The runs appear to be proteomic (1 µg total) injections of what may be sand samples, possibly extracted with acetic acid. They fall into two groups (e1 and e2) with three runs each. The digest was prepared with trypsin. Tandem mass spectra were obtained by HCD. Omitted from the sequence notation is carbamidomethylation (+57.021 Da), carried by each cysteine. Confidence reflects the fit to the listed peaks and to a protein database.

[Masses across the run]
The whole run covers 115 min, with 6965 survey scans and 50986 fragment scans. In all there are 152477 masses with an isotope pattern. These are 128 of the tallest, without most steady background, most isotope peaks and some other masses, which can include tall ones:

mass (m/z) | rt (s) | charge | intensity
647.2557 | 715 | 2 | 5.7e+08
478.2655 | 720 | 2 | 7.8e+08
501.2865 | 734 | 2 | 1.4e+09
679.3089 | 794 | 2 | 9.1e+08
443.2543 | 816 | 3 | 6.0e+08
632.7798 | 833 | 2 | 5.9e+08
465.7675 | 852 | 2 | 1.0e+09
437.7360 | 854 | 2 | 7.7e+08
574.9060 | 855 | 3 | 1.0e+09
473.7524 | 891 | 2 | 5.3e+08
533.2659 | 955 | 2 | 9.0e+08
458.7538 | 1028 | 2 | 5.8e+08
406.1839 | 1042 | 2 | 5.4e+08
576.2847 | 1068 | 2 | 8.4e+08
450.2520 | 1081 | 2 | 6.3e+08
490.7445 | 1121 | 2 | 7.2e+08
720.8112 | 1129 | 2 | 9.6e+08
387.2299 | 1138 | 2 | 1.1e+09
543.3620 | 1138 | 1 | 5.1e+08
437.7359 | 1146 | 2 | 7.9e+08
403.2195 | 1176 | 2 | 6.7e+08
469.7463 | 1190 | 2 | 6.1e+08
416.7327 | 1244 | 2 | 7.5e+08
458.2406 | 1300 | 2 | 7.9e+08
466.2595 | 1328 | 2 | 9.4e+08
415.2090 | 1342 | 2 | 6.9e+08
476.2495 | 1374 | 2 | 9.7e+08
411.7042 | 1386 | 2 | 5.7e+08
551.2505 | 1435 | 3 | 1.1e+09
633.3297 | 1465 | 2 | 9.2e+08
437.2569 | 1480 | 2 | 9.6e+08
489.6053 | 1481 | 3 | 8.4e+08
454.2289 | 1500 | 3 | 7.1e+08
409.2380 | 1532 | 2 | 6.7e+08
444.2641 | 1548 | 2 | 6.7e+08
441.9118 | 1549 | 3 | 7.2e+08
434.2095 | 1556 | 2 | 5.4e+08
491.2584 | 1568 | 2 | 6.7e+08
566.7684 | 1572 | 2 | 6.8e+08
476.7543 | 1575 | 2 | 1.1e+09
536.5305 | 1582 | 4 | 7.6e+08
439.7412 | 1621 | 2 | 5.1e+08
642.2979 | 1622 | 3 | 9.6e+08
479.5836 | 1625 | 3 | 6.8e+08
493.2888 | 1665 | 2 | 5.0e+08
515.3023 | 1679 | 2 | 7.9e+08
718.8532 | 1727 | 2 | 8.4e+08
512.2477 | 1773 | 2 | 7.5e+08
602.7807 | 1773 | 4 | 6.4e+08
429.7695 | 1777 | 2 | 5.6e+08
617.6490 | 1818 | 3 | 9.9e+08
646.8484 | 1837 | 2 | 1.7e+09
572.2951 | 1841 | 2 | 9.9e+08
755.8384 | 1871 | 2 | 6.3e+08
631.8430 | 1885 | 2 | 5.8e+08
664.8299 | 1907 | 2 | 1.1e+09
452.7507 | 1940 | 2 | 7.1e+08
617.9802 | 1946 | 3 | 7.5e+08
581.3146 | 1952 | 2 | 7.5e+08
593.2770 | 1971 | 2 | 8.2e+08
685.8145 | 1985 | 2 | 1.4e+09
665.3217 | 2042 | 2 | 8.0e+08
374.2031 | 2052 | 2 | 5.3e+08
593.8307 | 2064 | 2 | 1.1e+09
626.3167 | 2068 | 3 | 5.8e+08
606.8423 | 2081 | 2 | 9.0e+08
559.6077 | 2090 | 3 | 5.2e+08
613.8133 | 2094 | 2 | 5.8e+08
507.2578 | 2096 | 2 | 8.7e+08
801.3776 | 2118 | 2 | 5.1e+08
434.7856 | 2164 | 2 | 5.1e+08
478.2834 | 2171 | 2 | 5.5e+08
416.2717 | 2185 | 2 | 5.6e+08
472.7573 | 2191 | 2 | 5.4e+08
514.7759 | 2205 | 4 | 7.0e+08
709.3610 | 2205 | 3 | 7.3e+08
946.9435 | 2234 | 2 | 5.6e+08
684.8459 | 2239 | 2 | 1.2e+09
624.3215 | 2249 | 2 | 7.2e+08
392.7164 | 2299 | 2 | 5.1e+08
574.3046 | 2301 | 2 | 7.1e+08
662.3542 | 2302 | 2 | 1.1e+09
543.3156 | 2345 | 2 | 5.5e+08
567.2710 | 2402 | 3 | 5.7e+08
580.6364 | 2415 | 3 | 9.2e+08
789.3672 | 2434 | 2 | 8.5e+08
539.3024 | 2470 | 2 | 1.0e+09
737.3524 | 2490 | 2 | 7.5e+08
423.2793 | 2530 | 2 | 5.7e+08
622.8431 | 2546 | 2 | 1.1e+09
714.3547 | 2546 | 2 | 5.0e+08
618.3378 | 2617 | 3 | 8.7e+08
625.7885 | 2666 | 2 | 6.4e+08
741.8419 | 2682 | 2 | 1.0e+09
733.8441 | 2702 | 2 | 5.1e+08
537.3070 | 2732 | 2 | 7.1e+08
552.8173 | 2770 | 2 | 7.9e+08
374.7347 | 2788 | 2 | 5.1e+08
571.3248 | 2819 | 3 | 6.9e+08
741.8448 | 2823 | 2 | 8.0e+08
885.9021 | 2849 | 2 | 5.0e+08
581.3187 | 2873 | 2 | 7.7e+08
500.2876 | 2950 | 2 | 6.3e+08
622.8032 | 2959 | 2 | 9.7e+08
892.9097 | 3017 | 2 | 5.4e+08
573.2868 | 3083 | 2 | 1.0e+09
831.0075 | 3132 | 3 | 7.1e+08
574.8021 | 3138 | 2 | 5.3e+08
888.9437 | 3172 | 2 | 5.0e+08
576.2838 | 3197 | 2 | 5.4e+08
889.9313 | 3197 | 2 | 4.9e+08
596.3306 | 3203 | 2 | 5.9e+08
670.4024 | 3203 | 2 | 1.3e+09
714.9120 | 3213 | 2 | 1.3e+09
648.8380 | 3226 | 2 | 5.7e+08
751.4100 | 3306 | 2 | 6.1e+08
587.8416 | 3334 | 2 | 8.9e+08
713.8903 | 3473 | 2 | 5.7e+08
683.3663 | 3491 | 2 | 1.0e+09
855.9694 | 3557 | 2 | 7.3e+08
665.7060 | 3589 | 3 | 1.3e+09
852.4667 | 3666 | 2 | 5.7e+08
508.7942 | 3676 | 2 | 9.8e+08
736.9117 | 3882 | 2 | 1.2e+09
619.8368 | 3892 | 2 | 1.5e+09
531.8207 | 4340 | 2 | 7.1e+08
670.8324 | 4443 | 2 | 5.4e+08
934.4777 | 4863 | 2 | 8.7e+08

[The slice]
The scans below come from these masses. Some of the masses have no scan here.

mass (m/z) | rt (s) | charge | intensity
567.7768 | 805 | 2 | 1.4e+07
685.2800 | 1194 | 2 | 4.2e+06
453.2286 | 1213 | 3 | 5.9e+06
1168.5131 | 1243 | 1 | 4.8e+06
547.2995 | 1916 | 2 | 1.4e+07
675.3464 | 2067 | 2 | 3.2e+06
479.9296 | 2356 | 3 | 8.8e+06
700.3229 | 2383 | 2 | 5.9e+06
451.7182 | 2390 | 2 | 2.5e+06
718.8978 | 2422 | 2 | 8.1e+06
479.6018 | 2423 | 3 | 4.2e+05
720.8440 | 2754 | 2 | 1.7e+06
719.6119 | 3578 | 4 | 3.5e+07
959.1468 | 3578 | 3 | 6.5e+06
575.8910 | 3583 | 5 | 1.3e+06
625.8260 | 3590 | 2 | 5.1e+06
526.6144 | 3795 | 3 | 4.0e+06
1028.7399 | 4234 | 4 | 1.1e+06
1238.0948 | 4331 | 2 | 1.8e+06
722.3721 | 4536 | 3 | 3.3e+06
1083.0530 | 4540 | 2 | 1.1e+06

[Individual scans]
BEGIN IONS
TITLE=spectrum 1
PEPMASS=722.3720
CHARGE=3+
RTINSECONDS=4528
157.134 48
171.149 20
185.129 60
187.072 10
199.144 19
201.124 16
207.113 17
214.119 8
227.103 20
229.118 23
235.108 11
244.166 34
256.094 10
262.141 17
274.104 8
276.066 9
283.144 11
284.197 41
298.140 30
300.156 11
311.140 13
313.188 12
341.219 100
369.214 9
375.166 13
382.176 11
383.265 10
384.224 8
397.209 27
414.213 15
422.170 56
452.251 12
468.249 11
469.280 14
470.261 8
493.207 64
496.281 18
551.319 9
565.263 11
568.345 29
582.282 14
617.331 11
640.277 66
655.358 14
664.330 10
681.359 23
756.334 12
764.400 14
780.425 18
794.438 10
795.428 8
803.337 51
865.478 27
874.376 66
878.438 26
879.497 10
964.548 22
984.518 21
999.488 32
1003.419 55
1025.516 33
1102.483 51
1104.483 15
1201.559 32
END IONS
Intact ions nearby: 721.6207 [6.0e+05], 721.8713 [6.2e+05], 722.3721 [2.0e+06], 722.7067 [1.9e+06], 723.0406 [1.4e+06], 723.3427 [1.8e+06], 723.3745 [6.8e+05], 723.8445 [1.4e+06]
Labelled peaks:
y2	262.141
y3	422.170
y4	493.207
y5	640.277
y6	803.337
y7	874.376
y8	1003.419
y9	1102.483
y10	1201.559
b2	185.129
b3	284.197
b4	383.265
b6	568.345
b8	794.438
b9	865.478
b10	964.548
b6-NH3	551.319
a2	157.134
internal VV-CO	171.149
internal VV	199.144
internal VE-CO	201.124
internal AY-CO	207.113
internal VN	214.119
internal PE	227.103
internal VE	229.118
internal AY	235.108
internal CD	276.066
internal YF-CO	283.144
internal APE	298.140
internal EAV	300.156
internal YF	311.140
internal VVN	313.188
internal AYF	382.176
internal VVNA	384.224
internal PEAV	397.209
Assignment: AIVVNAPEAVVVEAYFACDK (confidence 99%)
Another precursor seems to contribute: ADSFFNFFEPPK, 2+, precursor 723.34. Ions: b2 187.072, y2 244.166, b3 274.104, y3 341.219, y4 470.261, y5 617.331, y6 764.400, y7 878.438, y8 1025.516

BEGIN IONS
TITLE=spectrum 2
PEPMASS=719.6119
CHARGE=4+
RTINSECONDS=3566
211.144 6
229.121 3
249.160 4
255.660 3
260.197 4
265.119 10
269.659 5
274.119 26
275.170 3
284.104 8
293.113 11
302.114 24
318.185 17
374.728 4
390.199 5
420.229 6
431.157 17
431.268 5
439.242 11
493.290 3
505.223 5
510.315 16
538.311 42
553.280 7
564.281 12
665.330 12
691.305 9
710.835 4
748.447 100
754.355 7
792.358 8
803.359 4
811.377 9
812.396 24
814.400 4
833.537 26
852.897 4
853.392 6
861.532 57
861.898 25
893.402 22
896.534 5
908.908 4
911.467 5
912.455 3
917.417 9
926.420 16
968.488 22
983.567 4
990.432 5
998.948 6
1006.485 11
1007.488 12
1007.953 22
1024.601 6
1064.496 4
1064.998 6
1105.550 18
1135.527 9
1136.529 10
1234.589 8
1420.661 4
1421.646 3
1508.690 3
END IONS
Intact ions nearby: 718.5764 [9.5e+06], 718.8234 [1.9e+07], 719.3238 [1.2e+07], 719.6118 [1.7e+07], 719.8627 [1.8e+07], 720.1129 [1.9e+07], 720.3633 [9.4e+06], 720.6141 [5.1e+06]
Labelled peaks:
y2	260.197
y3	420.229
y5	564.281
y6	665.330
y7	812.396
y8	911.467
y9	968.488
y10	1105.550
y10++	553.280
y11	1234.589
y12	1420.661
y12++	710.835
y13++	754.355
y14++	811.377
y15++	861.898
y16++	926.420
y17++	1007.953
y18++	1064.496
b4	439.242
b5	538.311
b5++	269.659
b6++	318.185
b7	748.447
b7++	374.728
b8	861.532
b8++	431.268
b9	1024.601
y15-H2O++	852.897
y15-NH3++	853.392
y16-H2O++	917.417
y17-H2O++	998.948
a5	510.315
a8	833.537
internal PL	211.144
internal YE-CO	265.119
internal SW	274.119
internal YE	293.113
y18++ isotope	1064.998
Assignment: RPQGVPLIYETNSWEHGVFTGSCLK (confidence 99%)

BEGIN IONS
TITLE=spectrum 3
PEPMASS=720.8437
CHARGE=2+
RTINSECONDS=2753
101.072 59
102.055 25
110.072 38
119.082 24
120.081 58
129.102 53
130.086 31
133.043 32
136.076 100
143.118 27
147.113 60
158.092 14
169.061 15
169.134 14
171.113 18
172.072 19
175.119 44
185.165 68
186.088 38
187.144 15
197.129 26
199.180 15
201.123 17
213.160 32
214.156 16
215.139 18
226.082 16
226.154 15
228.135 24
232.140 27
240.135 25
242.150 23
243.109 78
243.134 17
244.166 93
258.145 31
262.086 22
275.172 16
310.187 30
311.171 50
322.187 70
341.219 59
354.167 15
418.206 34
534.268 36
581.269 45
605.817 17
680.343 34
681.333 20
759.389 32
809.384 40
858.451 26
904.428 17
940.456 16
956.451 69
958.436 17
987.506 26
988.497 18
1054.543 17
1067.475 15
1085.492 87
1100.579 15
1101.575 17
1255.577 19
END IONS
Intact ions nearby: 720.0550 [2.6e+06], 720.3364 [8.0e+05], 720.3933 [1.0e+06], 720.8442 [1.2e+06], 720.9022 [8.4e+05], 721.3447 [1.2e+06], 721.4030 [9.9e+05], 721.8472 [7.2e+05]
Labelled peaks:
y1	175.119
y2	232.140
y4	418.206
y5	581.269
y6	680.343
y7	809.384
y8	956.451
y9	1085.492
y11	1255.577
b2	186.088
b3	243.109
y9-H2O	1067.475
b2-NH3	169.061
b3-NH3	226.082
a2	158.092
imm(E)	102.055
imm(F)	120.081
imm(Y)	136.076
Assignment: ANGIEFEVYGEGR (confidence 99%)

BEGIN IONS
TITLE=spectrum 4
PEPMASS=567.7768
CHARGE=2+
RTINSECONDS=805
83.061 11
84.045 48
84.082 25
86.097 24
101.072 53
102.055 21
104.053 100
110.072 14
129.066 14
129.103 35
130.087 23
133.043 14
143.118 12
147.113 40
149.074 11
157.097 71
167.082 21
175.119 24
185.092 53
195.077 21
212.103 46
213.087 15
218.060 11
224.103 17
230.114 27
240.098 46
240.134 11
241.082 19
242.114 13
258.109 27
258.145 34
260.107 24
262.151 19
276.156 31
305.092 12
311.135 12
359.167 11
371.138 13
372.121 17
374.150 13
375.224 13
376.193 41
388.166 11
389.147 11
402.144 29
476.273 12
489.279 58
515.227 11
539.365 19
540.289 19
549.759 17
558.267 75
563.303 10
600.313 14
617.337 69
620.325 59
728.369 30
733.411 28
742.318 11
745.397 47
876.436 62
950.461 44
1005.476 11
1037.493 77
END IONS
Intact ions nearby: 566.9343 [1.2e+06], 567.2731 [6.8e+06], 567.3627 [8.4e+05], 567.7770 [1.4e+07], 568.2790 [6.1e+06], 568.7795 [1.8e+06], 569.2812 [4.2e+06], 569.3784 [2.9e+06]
Labelled peaks:
y1	147.113
y2	276.156
y3	375.224
y4	476.273
y5	563.303
y6	620.325
y7	733.411
y9	950.461
y10	1037.493
b2	185.092
b3	242.114
b4	402.144
b5	515.227
y1-H2O	129.103
y1-NH3	130.087
y2-H2O	258.145
b2-H2O	167.082
b3-H2O	224.103
b8-H2O	742.318
a2	157.097
a4	374.150
internal SGC	305.092
internal GCIG	388.166
imm(E-H2O)	84.045
imm(K-NH3)	84.082
imm(L/I)	86.097
imm(E)	102.055
imm(C(cam))	133.043
Assignment: PSGCIGSTVEK (confidence 99%)

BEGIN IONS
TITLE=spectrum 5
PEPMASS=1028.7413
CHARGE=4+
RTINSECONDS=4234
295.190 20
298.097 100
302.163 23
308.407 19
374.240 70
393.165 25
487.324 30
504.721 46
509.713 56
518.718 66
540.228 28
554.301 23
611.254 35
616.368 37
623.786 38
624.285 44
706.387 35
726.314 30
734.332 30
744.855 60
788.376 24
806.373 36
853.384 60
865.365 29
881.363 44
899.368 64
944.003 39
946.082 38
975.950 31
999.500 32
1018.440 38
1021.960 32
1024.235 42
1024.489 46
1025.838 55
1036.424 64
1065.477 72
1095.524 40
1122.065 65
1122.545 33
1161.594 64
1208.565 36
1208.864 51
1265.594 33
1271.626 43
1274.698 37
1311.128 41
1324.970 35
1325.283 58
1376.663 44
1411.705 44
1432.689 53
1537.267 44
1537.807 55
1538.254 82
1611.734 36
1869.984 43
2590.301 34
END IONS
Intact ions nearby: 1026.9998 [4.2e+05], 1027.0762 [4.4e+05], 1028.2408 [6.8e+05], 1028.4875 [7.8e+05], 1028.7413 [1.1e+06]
Labelled peaks:
y4	374.240
y5	487.324
y6	616.368
y11	1161.594
y12	1274.698
y13++	706.387
y24++	1311.128
y28++	1537.267
b2	298.097
b4	540.228
b5	611.254
b8	899.368
b9	1036.424
b9++	518.718
b11++	623.786
b13++	744.855
b3-H2O	393.165
b8-H2O	881.363
b9-H2O++	509.713
b17-H2O++	975.950
b11++ isotope	624.285
Assignment: HCIEANSSHPLLETDYTCIGANVDHLDESTLEIIGGK with an M+3 precursor (confidence 90%)

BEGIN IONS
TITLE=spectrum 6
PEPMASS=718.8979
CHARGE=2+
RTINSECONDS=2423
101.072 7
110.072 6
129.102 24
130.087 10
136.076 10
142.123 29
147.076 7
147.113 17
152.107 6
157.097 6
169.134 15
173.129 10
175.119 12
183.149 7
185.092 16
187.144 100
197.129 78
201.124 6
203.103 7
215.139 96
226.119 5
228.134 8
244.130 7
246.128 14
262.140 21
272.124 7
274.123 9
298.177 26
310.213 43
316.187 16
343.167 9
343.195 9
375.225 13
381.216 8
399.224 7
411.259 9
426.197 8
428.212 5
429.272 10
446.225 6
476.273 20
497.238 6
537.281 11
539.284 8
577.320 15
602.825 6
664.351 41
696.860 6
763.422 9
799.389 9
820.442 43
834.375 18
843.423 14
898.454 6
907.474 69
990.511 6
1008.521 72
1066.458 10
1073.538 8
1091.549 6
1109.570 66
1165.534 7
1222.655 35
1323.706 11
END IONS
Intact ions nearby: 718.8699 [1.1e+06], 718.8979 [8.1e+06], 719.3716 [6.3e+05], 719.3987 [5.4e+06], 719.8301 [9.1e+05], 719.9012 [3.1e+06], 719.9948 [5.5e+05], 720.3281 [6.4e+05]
Labelled peaks:
y1	147.113
y2	262.140
y3	375.225
y4	476.273
y5	577.320
y6	664.351
y7	763.422
y8	820.442
y9	907.474
y10	1008.521
y11	1109.570
y12	1222.655
y13	1323.706
b2	215.139
b4	429.272
y1-H2O	129.102
y1-NH3	130.087
y2-H2O	244.130
y10-H2O	990.511
y12-H2O++	602.825
b2-H2O	197.129
b3-H2O	310.213
b4-H2O	411.259
a2	187.144
internal GV	157.097
internal TT-H2O	185.092
internal TT	203.103
internal TLT-H2O	298.177
internal TLT	316.187
Assignment: ITLTTSGVSTTLDK (confidence 99%)

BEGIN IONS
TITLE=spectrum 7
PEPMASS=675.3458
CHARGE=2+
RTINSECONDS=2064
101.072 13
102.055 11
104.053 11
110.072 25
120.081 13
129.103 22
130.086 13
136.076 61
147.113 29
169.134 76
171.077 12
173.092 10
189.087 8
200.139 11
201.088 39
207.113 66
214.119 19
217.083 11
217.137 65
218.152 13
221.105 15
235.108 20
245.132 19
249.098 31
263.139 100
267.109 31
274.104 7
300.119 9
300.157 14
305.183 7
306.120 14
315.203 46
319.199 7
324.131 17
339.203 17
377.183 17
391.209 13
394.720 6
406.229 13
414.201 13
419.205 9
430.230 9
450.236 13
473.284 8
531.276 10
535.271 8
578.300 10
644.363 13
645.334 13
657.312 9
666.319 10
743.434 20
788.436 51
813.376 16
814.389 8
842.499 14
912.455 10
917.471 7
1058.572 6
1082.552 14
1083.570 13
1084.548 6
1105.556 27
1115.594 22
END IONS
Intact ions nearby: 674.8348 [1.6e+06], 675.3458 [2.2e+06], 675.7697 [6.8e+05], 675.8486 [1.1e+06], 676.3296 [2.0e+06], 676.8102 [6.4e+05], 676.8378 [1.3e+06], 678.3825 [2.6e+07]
Labelled peaks:
y1	147.113
y2	218.152
y3	319.199
y4	450.236
y5	578.300
y7	788.436
y7++	394.720
y8	917.471
y10	1105.556
b2	245.132
y1-H2O	129.103
y1-NH3	130.086
y2-H2O	200.139
a2	217.137
internal PIQ	339.203
imm(Q)	101.072
imm(E)	102.055
imm(M)	104.053
Assignment: LMSTEPIQMTAK (confidence 99%)

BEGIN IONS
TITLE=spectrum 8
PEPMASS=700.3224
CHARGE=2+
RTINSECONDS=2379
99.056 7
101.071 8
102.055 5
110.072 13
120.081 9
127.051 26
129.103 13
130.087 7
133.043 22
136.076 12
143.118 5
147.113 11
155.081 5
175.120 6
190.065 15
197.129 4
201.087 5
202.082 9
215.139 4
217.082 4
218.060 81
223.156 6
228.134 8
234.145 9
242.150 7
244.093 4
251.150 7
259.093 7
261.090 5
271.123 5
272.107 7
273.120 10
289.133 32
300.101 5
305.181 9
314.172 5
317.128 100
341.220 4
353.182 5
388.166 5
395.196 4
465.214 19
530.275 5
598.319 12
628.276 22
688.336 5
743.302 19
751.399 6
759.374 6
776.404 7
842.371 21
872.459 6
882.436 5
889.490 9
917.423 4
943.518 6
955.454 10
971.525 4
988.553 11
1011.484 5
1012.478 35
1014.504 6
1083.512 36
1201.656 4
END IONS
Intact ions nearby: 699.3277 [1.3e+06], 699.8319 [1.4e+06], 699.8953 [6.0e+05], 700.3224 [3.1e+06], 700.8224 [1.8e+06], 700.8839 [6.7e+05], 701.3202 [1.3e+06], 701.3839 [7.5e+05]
Labelled peaks:
y1	147.113
y2	234.145
y3	305.181
y4	465.214
y5	628.276
y6	743.302
y7	842.371
y8	955.454
y9	1012.478
y10	1083.512
b2	218.060
b3	317.128
b4	388.166
y1-H2O	129.103
y1-NH3	130.087
b9-H2O	917.423
a1	133.043
a2	190.065
a3	289.133
internal GVA	228.134
internal AGL	242.150
internal VAGL	341.220
imm(Y)	136.076
Assignment: CGVAGLVDYCASK (confidence 99%)

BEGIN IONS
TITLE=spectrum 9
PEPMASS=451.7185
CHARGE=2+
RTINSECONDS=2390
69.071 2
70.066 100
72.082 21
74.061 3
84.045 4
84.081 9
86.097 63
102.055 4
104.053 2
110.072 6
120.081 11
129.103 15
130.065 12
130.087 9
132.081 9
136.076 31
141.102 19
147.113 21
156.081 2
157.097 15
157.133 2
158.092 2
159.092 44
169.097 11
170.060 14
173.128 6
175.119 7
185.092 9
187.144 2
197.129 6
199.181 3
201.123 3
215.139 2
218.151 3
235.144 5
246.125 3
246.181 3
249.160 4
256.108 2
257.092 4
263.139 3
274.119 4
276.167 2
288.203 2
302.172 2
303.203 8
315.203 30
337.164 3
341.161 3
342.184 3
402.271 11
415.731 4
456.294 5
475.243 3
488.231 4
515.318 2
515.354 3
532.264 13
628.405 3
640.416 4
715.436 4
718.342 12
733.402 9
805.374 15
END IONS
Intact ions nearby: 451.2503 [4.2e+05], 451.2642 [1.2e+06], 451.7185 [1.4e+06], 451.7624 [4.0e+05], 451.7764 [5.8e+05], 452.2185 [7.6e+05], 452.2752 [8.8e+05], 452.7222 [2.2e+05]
Labelled peaks:
y1	175.119
y4	475.243
y5	532.264
y6	718.342
y7	805.374
b2	185.092
y1-NH3	158.092
a2	157.097
imm(P)	70.066
imm(W)	159.092
Assignment: PSWGGWGR (confidence 85%)

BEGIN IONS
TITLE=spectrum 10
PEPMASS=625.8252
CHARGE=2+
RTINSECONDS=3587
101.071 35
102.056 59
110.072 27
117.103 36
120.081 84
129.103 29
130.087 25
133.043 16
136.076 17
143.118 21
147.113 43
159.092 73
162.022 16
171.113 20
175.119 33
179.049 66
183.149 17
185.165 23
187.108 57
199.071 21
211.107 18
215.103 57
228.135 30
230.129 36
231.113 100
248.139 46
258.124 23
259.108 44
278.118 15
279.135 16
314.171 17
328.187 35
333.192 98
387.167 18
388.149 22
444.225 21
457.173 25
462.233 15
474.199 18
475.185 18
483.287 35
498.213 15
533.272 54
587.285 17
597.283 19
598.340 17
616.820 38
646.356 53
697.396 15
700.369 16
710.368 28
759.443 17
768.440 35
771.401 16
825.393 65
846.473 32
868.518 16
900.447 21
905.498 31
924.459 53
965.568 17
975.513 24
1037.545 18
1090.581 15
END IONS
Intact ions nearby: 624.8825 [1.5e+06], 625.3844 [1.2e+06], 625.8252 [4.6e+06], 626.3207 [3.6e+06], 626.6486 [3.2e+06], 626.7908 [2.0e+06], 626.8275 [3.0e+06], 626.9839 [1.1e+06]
Labelled peaks:
y1	147.113
y2	333.192
y3	462.233
y4	533.272
y5	646.356
y6	759.443
y7	846.473
y8	975.513
y1-H2O	129.103
y1-NH3	130.087
y3-H2O	444.225
b2-H2O	258.124
b2-NH3	259.108
b3-H2O	387.167
b3-NH3	388.149
b4-H2O	474.199
b4-NH3	475.185
b5-H2O	587.285
b6-H2O	700.369
b7-H2O	771.401
b8-H2O	900.447
a1	101.071
a2	248.139
p-H2O++	616.820
internal IAE	314.171
imm(E)	102.056
imm(F)	120.081
imm(W)	159.092
Assignment: QFESIIAEWK (confidence 99%)

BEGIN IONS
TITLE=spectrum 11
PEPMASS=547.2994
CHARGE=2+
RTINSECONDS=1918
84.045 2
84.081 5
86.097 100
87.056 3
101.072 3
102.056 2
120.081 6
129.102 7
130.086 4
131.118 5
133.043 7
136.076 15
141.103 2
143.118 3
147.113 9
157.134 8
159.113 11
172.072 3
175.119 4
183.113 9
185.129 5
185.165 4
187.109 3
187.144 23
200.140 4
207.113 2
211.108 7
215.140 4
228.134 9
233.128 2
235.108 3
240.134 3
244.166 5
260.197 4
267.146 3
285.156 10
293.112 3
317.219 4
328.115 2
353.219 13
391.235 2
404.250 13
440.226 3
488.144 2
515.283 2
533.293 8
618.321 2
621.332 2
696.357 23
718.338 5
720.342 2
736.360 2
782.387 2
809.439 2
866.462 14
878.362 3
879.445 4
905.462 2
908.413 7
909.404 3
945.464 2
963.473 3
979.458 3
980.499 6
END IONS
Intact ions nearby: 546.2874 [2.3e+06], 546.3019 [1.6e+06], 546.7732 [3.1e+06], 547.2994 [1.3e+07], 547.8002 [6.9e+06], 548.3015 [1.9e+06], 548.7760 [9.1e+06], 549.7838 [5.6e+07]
Labelled peaks:
y1	147.113
y2	260.197
y3	317.219
y4	404.250
y5	533.293
y6	696.357
y7	809.439
y8	866.462
y9	980.499
b2	228.134
b3	285.156
y1-H2O	129.102
y1-NH3	130.086
y5-H2O	515.283
y9-NH3	963.473
b2-NH3	211.108
a2	200.140
internal NG	172.072
internal YE	293.112
imm(E-H2O)	84.045
imm(K-NH3)	84.081
imm(L/I)	86.097
imm(N)	87.056
imm(E)	102.056
imm(Y)	136.076
Assignment: LNGLYESGLK (confidence 99%)

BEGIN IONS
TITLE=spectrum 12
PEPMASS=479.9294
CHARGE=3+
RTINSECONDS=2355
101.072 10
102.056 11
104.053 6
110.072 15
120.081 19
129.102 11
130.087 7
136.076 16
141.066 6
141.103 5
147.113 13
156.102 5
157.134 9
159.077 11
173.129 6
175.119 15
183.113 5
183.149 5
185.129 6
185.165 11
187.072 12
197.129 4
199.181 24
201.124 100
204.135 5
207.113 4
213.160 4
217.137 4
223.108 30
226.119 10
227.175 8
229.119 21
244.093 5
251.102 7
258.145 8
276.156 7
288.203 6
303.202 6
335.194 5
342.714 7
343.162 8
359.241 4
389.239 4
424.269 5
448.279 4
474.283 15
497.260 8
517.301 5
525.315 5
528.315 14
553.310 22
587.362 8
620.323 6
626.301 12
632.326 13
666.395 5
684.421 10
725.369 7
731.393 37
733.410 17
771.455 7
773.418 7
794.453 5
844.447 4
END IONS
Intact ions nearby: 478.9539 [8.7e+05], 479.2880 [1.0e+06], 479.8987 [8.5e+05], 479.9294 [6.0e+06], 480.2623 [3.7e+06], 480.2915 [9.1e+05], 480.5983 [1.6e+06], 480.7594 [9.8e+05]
Labelled peaks: no ion series assigned
Assignment: no peptide assigned

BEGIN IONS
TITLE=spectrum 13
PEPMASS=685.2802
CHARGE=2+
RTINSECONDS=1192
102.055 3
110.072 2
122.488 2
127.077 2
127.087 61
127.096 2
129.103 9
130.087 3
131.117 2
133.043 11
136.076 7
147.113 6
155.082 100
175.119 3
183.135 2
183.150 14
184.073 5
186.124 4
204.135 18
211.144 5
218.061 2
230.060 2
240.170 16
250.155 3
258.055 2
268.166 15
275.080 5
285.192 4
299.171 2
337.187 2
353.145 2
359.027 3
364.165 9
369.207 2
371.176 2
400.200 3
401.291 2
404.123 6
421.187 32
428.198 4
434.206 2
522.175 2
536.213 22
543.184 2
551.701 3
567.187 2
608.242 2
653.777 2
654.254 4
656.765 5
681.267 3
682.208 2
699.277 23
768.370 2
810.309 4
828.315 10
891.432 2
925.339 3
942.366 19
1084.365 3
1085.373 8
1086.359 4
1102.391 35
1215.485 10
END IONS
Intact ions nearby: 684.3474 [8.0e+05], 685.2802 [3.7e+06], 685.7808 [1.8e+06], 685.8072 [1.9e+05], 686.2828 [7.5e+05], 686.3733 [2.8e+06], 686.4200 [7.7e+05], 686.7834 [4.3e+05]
Labelled peaks:
y1	147.113
y2	204.135
y3	364.165
y4	421.187
y5	536.213
y6	699.277
y7	828.315
y8	942.366
y9	1102.391
y9++	551.701
y10	1215.485
y10++	608.242
y11++	656.765
b2	155.082
b3	268.166
b4	428.198
y1-H2O	129.103
y1-NH3	130.087
y2-H2O	186.124
y6-H2O	681.267
y7-H2O	810.309
y8-NH3	925.339
y9-NH3	1085.373
y9-NH3++	543.184
b3-H2O	250.155
b6-NH3	654.254
a2	127.087
a3	240.170
a4	400.200
internal PI-CO	183.150
internal PI	211.144
internal GC	218.061
internal CN	275.080
internal PIC	371.176
internal CNE	404.123
internal CNEY	567.187
imm(E)	102.055
imm(C(cam))	133.043
imm(Y)	136.076
Assignment: GPICNEYDGCGK (confidence 99%)

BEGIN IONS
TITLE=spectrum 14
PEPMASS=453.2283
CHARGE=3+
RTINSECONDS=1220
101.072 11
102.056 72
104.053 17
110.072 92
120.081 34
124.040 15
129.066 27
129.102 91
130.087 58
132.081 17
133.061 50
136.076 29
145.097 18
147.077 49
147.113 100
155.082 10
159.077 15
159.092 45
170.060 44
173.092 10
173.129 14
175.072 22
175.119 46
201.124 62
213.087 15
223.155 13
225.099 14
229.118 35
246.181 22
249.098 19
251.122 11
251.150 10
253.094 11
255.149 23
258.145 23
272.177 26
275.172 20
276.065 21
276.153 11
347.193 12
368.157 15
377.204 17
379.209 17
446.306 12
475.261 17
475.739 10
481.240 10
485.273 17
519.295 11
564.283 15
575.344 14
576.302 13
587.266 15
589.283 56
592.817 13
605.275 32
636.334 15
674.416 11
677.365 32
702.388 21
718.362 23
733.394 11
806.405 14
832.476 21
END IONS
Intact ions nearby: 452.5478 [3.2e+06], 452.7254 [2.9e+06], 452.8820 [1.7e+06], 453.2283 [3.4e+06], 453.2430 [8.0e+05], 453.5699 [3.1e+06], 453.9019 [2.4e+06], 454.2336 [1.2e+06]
Labelled peaks:
y1	175.119
y4	475.261
y5	576.302
y7	806.405
b3	368.157
b4	481.240
b2-H2O	213.087
imm(E)	102.056
imm(H)	110.072
Assignment: (+42.01)-TSHIATETSVNR (confidence 90%)

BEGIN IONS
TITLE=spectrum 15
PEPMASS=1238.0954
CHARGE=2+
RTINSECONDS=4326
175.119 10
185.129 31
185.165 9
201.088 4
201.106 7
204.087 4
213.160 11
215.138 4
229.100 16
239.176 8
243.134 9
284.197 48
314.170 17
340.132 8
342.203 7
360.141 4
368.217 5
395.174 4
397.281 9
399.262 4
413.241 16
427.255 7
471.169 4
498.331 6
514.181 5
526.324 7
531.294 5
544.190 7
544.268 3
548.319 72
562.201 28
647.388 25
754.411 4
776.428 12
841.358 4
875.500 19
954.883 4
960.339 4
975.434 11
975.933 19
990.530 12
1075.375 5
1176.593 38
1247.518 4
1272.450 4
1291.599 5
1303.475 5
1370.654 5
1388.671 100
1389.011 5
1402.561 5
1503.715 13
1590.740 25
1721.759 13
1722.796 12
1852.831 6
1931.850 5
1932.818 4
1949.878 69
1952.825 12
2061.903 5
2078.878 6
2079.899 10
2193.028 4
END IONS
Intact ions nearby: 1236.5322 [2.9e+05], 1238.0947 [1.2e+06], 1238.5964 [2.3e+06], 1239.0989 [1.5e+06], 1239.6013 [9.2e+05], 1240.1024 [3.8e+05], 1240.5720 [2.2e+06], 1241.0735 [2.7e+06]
Labelled peaks:
y1	175.119
y4	548.319
y5	647.388
y6	776.428
y7	875.500
y8	990.530
y10	1176.593
y12	1388.671
y13	1503.715
y14	1590.740
y15	1721.759
y16	1852.831
y17	1949.878
y17++	975.434
b2	185.129
b3	284.197
b4	397.281
b5	526.324
b7	754.411
y4-NH3	531.294
y12-H2O	1370.654
y17-H2O	1931.850
y17-NH3	1932.818
y18-NH3	2061.903
a5	498.331
internal LV-CO	185.165
internal PM-CO	201.106
internal LV	213.160
internal LE-CO	215.138
internal PM	229.100
internal LE	243.134
internal VLE	342.203
internal PMM	360.141
internal PDGED	514.181
internal PMMSD	562.201
y17++ isotope	975.933
Assignment: ALVLEPMMSDPDGEDVEVPYIR (confidence 99%)

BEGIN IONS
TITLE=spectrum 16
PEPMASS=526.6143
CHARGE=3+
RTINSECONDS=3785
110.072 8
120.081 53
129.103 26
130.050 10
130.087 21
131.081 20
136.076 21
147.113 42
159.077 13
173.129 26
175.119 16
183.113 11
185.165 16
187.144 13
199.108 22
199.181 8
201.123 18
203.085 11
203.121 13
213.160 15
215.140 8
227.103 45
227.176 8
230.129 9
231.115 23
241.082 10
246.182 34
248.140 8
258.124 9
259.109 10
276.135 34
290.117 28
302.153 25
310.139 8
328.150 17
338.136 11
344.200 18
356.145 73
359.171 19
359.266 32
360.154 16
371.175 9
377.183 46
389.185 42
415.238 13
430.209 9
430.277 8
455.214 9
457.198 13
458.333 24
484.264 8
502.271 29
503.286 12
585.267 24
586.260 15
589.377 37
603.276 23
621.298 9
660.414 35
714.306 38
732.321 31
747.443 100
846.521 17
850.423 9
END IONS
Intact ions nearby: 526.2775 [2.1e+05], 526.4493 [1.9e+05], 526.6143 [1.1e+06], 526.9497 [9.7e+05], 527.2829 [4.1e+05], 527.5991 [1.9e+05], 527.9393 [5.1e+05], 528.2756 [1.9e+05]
Labelled peaks:
y1	147.113
y2	246.182
y3	359.266
y4	458.333
y5	589.377
y6	660.414
y7	747.443
y8	846.521
b2	276.135
b3	377.183
b5	603.276
b6	732.321
y1-H2O	129.103
y1-NH3	130.087
b2-H2O	258.124
b2-NH3	259.109
b3-H2O	359.171
b3-NH3	360.154
b5-H2O	585.267
b6-H2O	714.306
a2	248.140
internal SA-CO	131.081
internal SA	159.077
internal VL-CO	185.165
internal TP	199.108
internal AM	203.085
internal MV-CO	203.121
internal VL	213.160
internal PE	227.103
internal MV	231.115
internal SAM	290.117
internal AMV	302.153
internal TPE-H2O	310.139
internal TPE	328.150
internal PEE-H2O	338.136
internal MVL	344.200
internal PEE	356.145
internal VSAM	389.185
internal AMVL	415.238
internal PEEV	455.214
imm(F)	120.081
Assignment: QFTPEEVSAMVLVK (confidence 99%)

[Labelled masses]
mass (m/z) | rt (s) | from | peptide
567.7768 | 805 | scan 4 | PSGCIGSTVEK
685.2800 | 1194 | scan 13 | GPICNEYDGCGK
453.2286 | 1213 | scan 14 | (+42.01)-TSHIATETSVNR
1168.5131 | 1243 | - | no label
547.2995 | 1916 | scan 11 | LNGLYESGLK
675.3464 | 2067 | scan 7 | LMSTEPIQMTAK
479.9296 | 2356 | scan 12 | no label
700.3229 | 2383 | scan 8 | CGVAGLVDYCASK
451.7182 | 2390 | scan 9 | PSWGGWGR
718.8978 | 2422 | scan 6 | ITLTTSGVSTTLDK
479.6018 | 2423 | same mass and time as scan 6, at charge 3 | ITLTTSGVSTTLDK
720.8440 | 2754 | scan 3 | ANGIEFEVYGEGR
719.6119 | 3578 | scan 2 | RPQGVPLIYETNSWEHGVFTGSCLK
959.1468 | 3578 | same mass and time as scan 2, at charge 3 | RPQGVPLIYETNSWEHGVFTGSCLK
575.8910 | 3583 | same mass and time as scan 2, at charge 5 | RPQGVPLIYETNSWEHGVFTGSCLK
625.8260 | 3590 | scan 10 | QFESIIAEWK
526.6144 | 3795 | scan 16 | QFTPEEVSAMVLVK
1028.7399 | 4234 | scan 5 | HCIEANSSHPLLETDYTCIGANVDHLDESTLEIIGGK with an M+3 precursor
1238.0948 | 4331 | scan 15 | ALVLEPMMSDPDGEDVEVPYIR
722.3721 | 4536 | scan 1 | AIVVNAPEAVVVEAYFACDK
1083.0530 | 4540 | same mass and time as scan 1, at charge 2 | AIVVNAPEAVVVEAYFACDK